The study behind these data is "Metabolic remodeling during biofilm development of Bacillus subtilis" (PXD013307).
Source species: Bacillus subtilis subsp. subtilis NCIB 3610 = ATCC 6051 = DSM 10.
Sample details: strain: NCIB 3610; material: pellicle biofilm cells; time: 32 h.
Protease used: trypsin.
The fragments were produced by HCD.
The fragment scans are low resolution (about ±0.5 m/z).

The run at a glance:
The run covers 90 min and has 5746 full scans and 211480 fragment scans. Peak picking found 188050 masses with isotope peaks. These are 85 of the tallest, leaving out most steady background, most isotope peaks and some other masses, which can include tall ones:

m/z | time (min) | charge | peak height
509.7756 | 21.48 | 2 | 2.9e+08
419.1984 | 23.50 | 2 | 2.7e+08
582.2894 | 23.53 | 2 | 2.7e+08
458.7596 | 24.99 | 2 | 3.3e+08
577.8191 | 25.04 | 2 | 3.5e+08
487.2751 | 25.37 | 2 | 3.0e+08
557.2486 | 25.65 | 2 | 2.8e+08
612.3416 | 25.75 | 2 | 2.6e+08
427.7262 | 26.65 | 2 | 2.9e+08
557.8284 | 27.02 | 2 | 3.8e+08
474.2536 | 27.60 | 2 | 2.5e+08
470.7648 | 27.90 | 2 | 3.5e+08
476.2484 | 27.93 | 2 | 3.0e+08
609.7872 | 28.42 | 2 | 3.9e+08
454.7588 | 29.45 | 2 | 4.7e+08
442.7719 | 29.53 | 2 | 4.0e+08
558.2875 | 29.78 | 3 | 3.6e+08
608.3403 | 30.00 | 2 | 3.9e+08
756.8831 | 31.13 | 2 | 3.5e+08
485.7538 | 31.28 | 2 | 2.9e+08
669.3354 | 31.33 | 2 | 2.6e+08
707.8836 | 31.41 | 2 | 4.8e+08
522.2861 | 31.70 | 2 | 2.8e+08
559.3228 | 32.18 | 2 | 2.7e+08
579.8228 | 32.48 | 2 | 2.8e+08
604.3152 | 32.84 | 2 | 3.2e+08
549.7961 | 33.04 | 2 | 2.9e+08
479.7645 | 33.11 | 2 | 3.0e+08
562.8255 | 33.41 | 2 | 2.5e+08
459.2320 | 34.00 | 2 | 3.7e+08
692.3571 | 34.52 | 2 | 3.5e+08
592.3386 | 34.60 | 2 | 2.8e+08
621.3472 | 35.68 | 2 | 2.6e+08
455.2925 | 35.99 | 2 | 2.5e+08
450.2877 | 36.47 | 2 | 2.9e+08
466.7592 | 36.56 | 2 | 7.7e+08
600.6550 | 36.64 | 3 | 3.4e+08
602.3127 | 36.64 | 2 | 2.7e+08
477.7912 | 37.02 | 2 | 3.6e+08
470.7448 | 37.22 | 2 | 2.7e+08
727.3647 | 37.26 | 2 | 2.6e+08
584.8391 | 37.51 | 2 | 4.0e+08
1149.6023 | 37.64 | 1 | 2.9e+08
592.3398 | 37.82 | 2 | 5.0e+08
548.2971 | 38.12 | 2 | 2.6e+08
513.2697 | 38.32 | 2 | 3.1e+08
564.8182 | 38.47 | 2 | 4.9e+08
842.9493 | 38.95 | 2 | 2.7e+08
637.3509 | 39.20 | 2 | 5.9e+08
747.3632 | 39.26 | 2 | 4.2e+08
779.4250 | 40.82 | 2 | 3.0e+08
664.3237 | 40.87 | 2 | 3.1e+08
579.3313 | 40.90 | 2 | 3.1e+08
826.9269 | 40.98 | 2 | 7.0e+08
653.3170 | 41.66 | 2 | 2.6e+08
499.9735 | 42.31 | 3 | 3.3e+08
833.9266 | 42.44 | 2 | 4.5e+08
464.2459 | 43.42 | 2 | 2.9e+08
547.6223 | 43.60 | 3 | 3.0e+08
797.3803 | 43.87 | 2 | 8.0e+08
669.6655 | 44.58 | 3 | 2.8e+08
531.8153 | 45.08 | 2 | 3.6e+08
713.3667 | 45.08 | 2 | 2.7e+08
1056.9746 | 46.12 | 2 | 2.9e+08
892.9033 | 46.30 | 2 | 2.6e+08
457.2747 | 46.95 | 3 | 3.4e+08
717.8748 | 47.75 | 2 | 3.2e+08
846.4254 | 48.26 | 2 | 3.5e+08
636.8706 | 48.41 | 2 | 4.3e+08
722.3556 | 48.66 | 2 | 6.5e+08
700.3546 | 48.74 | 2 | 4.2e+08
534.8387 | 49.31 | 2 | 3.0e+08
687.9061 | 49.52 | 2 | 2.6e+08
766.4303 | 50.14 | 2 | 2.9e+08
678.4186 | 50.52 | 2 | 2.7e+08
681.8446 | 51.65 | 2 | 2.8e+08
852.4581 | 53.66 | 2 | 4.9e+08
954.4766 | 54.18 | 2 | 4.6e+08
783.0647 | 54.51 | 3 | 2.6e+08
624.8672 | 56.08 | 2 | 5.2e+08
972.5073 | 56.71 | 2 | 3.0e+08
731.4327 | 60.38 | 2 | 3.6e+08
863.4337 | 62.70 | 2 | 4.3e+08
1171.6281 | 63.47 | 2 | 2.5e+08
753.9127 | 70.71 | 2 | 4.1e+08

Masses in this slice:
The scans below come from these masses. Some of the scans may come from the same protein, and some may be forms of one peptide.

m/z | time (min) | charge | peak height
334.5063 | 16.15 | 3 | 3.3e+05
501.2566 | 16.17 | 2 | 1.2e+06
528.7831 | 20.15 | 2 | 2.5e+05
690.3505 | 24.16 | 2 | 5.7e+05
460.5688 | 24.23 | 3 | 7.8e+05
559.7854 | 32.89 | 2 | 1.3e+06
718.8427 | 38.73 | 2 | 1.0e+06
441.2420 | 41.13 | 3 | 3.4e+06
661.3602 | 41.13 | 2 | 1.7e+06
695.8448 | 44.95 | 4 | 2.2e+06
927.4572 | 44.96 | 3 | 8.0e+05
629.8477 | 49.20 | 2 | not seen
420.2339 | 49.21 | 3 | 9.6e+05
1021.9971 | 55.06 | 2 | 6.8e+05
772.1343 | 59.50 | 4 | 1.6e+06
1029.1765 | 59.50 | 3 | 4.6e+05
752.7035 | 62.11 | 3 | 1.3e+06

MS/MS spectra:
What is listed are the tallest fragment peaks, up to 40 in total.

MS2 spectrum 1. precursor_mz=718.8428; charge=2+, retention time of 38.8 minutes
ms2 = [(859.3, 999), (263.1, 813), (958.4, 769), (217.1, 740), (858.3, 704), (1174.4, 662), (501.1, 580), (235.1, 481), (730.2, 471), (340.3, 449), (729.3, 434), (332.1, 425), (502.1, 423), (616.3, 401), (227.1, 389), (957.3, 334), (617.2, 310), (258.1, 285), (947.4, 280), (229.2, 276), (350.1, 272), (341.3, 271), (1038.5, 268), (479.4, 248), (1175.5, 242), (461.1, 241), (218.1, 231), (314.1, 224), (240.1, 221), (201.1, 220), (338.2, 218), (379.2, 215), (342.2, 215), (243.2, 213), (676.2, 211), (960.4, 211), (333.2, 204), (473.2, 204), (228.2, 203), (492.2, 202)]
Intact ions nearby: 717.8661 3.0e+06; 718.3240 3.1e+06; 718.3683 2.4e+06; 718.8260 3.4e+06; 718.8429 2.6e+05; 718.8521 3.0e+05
Proposed peptides:
* EQIIEMSAMAADK	90%
Fragment annotation: b2-H2O 240.1, b2 258.1, y7-H2O++ 338.2, y7-NH3 676.2

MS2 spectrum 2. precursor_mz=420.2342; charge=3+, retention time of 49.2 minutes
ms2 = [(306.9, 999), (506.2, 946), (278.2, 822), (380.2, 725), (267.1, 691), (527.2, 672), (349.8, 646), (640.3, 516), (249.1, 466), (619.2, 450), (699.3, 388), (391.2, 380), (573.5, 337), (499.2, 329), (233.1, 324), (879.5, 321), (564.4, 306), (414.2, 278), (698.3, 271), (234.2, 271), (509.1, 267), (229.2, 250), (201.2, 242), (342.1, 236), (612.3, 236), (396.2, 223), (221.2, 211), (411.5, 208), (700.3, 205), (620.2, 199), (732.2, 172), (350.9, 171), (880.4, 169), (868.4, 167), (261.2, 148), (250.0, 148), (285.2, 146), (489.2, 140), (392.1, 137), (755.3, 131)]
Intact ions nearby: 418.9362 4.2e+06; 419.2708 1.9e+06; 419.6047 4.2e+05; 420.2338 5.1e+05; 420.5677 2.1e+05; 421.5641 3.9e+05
Proposed peptides:
* IEHFLLDIMK	99%
Fragment annotation: y2 278.2, b3 380.2, y3 391.2, y3 isotope 392.1, parent-H2O+++ 414.2, y4-NH3 489.2, y4 506.2, b4-H2O or y8++ 509.1, b4 527.2, y9++ 573.5, y5 619.2, y5 isotope 620.2, b5 640.3, b7 868.4, y7 879.5, y7 isotope 880.4

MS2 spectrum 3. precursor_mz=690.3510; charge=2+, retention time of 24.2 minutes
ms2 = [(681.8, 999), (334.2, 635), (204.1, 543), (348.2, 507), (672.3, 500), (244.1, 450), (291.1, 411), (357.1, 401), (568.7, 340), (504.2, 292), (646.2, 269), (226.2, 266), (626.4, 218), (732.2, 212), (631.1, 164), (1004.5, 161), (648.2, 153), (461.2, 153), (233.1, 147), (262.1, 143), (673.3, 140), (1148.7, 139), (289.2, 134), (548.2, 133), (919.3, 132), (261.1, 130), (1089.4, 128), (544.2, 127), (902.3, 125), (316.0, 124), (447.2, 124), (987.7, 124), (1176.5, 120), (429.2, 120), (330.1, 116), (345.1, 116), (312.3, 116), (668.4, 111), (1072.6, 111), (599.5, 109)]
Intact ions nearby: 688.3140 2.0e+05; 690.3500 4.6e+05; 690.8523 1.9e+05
Proposed peptides:
* QDTFRPSSLGSGK	99%
Fragment annotation: y2 204.1, b2 244.1, y3 291.1, y4-H2O 330.1, b3 345.1, y4 348.2, y5 461.2, y6 548.2, y11++ 568.7, y12++ 626.4, b5-NH3 631.1, b5 648.2, y8 732.2, b8-NH3 902.3, b8 919.3, a9 1004.5, b10 1089.4, b11 1176.5

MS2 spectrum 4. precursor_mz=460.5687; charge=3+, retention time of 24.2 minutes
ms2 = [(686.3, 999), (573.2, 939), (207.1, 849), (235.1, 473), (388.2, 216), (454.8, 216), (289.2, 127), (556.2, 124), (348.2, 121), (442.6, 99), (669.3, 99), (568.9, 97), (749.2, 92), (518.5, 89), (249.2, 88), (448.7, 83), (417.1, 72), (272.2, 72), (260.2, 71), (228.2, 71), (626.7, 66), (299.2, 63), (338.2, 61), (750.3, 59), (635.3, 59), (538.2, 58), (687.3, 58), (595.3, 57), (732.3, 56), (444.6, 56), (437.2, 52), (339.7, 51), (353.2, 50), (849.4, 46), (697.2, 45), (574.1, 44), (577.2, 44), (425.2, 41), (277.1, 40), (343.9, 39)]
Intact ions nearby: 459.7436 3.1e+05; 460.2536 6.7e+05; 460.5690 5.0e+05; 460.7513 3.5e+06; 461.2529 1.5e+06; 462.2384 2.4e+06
The same neutral mass as scan 3, at another charge and at about the same time. Shared peaks include scan 3's y4, y8 and y11++.
Proposed peptides:
* QDTFRPSSLGSGK	90%
Fragment annotation: y4 348.2, parent-H2O+++ 454.8, y10++ 518.5, y11++ 568.9, y7 635.3, y8 732.3

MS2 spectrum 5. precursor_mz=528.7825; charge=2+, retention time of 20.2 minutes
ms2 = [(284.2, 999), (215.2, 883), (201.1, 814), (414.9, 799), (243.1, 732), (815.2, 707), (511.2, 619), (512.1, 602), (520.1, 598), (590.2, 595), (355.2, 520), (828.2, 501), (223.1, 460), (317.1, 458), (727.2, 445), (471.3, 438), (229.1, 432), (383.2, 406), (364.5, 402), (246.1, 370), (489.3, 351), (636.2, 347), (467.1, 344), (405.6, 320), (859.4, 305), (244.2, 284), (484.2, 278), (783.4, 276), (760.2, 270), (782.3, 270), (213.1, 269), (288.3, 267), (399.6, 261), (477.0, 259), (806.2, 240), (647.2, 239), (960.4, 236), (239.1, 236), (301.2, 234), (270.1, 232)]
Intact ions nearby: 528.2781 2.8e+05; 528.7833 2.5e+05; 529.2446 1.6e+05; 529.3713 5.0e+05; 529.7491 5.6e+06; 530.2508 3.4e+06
Proposed peptides:
* DITHTWKR	75%
Fragment annotation: a2 201.1, b2 229.1, y6++ 414.9, b4 467.1, y7++ 471.3, y3 489.3, parent-H2O++ 520.1, y4 590.2, y5 727.2, y6 828.2

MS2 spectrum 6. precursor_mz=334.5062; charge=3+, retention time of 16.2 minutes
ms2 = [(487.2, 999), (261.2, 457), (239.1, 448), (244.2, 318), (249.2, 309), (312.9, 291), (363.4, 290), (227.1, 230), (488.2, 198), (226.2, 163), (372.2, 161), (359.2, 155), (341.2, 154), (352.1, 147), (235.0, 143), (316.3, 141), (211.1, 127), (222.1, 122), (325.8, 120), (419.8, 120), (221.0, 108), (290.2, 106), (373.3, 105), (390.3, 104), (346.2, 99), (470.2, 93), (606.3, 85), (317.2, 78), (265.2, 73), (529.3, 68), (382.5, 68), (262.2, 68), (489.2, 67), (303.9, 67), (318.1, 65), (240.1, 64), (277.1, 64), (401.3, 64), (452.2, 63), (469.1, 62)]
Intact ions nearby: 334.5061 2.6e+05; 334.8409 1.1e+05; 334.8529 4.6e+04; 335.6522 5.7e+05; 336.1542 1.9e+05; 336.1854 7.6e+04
Proposed peptides:
* YLTHPENK	99%
Fragment annotation: y4++ 244.2, a2 249.2, y2 261.2, b2 277.1, y5++ 312.9, y6++ 363.4, y3-H2O 372.2, y3 390.3, y4 487.2, y4 isotope 488.2

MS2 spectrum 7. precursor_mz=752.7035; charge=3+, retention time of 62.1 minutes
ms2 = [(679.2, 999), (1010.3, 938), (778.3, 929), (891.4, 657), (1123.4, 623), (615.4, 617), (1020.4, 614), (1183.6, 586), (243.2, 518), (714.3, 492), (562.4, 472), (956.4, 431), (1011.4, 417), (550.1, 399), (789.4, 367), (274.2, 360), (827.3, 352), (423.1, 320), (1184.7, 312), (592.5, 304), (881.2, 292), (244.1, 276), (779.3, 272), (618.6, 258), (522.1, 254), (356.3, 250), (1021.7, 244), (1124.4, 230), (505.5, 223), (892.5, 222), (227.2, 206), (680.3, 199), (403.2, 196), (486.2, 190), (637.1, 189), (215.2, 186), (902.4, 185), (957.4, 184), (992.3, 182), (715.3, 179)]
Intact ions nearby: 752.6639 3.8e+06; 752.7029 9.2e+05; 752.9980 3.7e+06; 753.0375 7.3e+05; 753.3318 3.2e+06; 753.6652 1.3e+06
Proposed peptides:
* TVGWFTSMYPALISFENHR	60%
Fragment annotation: y10++ 592.5, b14++ 778.3, y6 789.4, y7 902.4, y10 1183.6, y10 isotope 1184.7

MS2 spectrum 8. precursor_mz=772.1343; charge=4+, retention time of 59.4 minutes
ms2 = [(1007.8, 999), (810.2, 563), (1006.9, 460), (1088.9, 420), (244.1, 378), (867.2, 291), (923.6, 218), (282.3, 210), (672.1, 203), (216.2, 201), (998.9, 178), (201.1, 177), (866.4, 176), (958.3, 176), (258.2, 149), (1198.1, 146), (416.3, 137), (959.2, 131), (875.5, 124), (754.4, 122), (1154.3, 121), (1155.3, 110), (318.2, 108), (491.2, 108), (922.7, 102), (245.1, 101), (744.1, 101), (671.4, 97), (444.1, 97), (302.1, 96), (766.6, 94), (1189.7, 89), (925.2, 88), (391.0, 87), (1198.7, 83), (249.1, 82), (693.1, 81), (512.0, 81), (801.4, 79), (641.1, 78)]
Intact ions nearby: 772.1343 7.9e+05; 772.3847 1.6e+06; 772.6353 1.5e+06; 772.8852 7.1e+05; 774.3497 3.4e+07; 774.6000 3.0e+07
Proposed peptides:
* TVGWFTSMYPALISFENHRDELGTSVK	99%
Fragment annotation: b2 201.1, b3 258.2, y4-H2O or a4 416.3, b4 444.1, y5 491.2, y12++ 693.1, y13++ 766.6, y14++ 810.2, y15++ 866.4, y16++ 922.7, y17++ 958.3, y18++ 1006.9, y19++ 1088.9, y20++ 1154.3, y21++ 1198.1

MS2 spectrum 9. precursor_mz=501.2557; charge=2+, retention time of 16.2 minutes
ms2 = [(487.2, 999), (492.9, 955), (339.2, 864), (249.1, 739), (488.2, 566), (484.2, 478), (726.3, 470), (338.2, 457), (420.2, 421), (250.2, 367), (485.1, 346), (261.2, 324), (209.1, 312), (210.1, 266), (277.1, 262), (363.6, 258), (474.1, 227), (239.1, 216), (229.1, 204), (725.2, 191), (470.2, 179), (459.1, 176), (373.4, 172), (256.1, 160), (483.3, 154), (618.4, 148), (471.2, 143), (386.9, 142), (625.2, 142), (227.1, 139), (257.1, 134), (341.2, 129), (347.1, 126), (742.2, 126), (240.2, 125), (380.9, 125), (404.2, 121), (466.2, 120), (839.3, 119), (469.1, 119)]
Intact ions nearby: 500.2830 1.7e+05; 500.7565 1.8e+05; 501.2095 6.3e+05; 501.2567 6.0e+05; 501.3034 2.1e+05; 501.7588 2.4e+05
The same neutral mass as scan 6, at another charge and at about the same time. The peaks in common include that scan's b2, y2 and y4.
Proposed peptides:
* YLTHPENK	90%
Fragment annotation: a2 249.1, y2 261.2, b2 277.1, y7++ 420.2, y4-NH3 470.2, y4 487.2, y6 725.2

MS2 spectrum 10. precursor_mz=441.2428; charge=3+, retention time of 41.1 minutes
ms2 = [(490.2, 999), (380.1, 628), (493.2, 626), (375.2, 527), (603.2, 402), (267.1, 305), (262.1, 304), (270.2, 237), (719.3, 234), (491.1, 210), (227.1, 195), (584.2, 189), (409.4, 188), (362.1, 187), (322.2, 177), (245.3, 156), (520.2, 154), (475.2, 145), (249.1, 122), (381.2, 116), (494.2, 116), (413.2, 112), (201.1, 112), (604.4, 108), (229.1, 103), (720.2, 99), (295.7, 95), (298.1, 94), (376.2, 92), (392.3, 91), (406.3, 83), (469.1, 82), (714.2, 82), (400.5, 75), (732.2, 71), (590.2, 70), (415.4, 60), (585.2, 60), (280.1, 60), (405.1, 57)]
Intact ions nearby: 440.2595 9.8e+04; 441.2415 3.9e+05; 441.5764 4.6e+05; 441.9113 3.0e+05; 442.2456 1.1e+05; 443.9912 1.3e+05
Proposed peptides:
* EHILPELDISR	99%
Fragment annotation: b2-H2O 249.1, y2 262.1, b2 267.1, b5++ 295.7, b3-H2O 362.1, y3 375.2, y3 isotope 376.2, b3 380.1, b3 isotope 381.2, y7-H2O++ 406.3, y7++ 415.4, b4-H2O 475.2, y4 490.2, y4 isotope 491.1, b4 493.2, b4 isotope 494.2, b5 590.2, y5 603.2, y5 isotope 604.4, b6 719.3, b6 isotope 720.2, y6 732.2

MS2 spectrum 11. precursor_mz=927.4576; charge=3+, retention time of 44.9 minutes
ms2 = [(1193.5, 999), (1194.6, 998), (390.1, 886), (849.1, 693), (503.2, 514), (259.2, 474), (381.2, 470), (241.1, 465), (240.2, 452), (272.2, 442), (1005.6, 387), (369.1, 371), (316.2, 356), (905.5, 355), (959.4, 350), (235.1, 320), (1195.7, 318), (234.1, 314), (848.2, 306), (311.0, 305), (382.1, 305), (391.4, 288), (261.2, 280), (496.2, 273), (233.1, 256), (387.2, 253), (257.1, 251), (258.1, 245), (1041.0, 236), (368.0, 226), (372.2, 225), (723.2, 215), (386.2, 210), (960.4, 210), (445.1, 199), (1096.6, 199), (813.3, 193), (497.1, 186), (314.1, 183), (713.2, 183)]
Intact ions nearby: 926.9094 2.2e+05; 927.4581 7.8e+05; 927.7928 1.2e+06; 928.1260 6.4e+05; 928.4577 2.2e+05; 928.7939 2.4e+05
Proposed peptides:
* SVEEQQAAELPYEIPHHVNIDFSK	90%
Fragment annotation: y2 234.1, b3 316.2, y3 381.2, b4 445.1, y4 496.2, y6 723.2, y14++ 848.2, y8 959.4, y8 isotope 960.4, y18++ 1041.0, y9 1096.6, y10 1193.5

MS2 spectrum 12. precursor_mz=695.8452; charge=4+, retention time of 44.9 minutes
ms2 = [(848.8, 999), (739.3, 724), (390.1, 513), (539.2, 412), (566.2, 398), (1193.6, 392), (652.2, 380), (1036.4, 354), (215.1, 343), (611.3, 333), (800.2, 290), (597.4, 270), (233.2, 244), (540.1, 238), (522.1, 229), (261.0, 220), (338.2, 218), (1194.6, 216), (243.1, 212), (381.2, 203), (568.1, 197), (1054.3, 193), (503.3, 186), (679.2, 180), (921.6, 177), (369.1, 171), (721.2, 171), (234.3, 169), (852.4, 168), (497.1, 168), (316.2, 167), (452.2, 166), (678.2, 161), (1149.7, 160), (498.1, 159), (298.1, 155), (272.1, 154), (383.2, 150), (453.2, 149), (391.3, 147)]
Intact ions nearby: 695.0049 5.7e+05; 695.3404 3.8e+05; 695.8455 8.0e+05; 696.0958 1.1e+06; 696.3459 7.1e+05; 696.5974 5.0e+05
Same neutral mass as scan 11, in a different charge state and at about the same time. The peaks in common include scan 11's b3, y3 and y10.
Proposed peptides:
* SVEEQQAAELPYEIPHHVNIDFSK	90%
Fragment annotation: b3-H2O 298.1, b3 316.2, y3 381.2, y14+++ 566.2, y10++ 597.4, y13++ 800.2, y14++ 848.8, y10 1193.6, y10 isotope 1194.6

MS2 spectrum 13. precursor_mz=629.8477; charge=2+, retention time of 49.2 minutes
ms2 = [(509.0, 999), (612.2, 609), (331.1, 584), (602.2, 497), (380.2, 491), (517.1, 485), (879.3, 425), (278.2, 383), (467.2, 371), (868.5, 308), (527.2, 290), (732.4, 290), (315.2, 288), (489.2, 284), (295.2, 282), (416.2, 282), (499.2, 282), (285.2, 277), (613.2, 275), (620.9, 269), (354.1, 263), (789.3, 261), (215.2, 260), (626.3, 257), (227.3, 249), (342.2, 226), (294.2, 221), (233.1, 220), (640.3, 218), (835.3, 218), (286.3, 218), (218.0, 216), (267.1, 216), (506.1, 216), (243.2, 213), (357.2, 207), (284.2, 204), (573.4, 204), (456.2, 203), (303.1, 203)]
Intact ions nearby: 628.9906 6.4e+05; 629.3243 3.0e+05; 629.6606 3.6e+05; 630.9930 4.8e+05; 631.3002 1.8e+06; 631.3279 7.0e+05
The same neutral mass as scan 2, at another charge and at about the same time. Recurring here: that scan's b3, b4, b5, b7, y2, y4, y7 and y9++.
Proposed peptides:
* IEHFLLDIMK	99%
Fragment annotation: a2 215.2, b2 243.2, y2 278.2, b3 380.2, a4 499.2, y4 506.1, y8++ 509.0, b4 527.2, y9++ 573.4, parent-H2O++ 620.9, b5 640.3, y6 732.4, b7 868.5, y7 879.3

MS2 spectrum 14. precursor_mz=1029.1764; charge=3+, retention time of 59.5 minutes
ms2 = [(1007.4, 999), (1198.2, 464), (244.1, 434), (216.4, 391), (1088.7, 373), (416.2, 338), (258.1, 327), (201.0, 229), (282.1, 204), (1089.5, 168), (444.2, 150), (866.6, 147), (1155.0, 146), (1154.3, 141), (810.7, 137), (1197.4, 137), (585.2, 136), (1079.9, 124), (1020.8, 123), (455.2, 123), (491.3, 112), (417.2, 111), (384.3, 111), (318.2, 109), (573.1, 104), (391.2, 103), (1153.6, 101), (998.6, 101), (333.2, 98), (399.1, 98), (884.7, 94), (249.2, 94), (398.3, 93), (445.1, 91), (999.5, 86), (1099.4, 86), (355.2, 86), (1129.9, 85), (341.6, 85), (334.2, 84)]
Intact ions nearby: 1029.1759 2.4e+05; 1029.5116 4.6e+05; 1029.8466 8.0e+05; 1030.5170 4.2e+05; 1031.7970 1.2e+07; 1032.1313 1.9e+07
Same neutral mass as scan 8, in a different charge state and at about the same time. Shared peaks include scan 8's b2, b3, b4, y5, y15++, y19++ and y20++.
Proposed peptides:
* TVGWFTSMYPALISFENHRDELGTSVK	90%
Fragment annotation: b2 201.0, b3 258.1, y3 333.2, y4-H2O or a4 416.2, b4 444.2, y5 491.3, b5-H2O 573.1, y15++ 866.6, y18++ 1007.4, y19++ 1088.7, y20++ 1154.3, y21++ 1197.4

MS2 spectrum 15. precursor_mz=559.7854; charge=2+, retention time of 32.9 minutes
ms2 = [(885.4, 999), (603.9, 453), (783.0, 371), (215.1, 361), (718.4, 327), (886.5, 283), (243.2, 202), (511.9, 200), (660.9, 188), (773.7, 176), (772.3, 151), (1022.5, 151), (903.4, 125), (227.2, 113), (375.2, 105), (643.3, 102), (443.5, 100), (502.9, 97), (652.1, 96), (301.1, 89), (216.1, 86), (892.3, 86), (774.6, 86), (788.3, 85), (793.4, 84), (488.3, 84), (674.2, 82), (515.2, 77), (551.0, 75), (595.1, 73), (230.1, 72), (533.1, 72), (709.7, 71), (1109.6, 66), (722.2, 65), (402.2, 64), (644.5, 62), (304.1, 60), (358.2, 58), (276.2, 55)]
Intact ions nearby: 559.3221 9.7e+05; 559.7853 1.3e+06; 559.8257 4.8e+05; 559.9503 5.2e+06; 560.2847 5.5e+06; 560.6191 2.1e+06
Proposed peptides:
* NTMEQLINR	99%
Fragment annotation: y3 402.2, y8++ 502.9, y4 515.2, parent-H2O++ 551.0, b5 603.9, y5 643.3, y6 772.3, y7 903.4

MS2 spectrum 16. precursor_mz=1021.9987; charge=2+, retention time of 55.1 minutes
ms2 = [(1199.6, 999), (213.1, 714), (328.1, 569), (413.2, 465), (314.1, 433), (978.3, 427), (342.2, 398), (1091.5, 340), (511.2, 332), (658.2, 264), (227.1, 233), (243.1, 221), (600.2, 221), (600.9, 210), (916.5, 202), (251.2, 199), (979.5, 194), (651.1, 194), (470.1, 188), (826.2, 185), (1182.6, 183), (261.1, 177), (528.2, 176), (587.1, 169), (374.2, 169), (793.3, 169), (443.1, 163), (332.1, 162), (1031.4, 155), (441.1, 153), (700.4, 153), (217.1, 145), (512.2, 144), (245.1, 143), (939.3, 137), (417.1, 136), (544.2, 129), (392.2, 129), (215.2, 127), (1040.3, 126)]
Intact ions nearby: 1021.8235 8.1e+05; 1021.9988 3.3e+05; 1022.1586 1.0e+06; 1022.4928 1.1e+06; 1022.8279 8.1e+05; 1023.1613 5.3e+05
Proposed peptides:
* TPEISFNYLGQFNDIER	90%
Fragment annotation: b3 328.1, a4 413.2, y3 417.1, b4 441.1, b5 528.2, y6 793.3, y8 978.3, y8 isotope 979.5, y9 1091.5

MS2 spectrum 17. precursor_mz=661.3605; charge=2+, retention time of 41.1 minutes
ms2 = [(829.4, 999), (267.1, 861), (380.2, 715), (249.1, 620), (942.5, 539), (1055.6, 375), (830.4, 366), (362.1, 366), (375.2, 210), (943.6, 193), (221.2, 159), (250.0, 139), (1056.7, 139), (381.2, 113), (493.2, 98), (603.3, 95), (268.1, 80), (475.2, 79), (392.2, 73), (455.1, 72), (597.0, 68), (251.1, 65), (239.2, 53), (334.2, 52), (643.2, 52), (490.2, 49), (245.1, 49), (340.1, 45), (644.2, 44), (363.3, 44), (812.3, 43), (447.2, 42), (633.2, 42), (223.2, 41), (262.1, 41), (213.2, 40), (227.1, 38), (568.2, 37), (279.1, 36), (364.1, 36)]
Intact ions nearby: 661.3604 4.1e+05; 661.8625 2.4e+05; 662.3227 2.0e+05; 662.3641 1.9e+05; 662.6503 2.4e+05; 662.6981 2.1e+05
Same neutral mass as scan 10, in a different charge state and at about the same time. Shared peaks include that scan's b2, b3, b4, y2, y3, y4 and y5.
Proposed peptides:
* EHILPELDISR	99%
Fragment annotation: a2 239.2, y2-NH3 245.1, b2-H2O 249.1, y2 262.1, b2 267.1, b3-H2O 362.1, b3-H2O isotope 363.3, y3 375.2, b3 380.2, b3 isotope 381.2, b4-H2O 475.2, y4 490.2, b4 493.2, y10++ 597.0, y5 603.3, y7-NH3 812.3, y7 829.4, y7 isotope 830.4, y8 942.5, y8 isotope 943.6, y9 1055.6, y9 isotope 1056.7

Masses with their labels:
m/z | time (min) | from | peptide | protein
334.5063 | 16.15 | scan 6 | YLTHPENK | ppsC
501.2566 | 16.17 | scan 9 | YLTHPENK | ppsC
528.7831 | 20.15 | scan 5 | DITHTWKR (uncertain) | ppsC, if the peptide is right
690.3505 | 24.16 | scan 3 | QDTFRPSSLGSGK | ppsC
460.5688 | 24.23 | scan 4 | QDTFRPSSLGSGK | ppsC
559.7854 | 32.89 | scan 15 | NTMEQLINR | ppsC
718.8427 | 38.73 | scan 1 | EQIIEMSAMAADK | ppsC
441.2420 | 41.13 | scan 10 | EHILPELDISR | ppsC
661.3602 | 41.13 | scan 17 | EHILPELDISR | ppsC
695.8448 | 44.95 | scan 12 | SVEEQQAAELPYEIPHHVNIDFSK | ppsC
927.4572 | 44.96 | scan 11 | SVEEQQAAELPYEIPHHVNIDFSK | ppsC
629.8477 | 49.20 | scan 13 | IEHFLLDIMK | ppsC
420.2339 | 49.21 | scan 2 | IEHFLLDIMK | ppsC
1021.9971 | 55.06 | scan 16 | TPEISFNYLGQFNDIER | ppsC
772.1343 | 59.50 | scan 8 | TVGWFTSMYPALISFENHRDELGTSVK | ppsC
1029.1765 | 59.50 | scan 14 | TVGWFTSMYPALISFENHRDELGTSVK | ppsC
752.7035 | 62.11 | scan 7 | TVGWFTSMYPALISFENHR (uncertain) | ppsC, if the peptide is right

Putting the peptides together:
- Scans 1, 2, 3, 4, 6, 8, 9, 10, 11, 12, 13, 14, 15, 16 and 17: 9 peptides of Plipastatin synthase subunit C (ppsC, P39847). These scans cover residues 2282-2305, 2364-2401, 2422-2429, 2436-2465, 2474-2486 and 2502-2520 of its 2555 residues. Scans 5 and 7 may belong here too.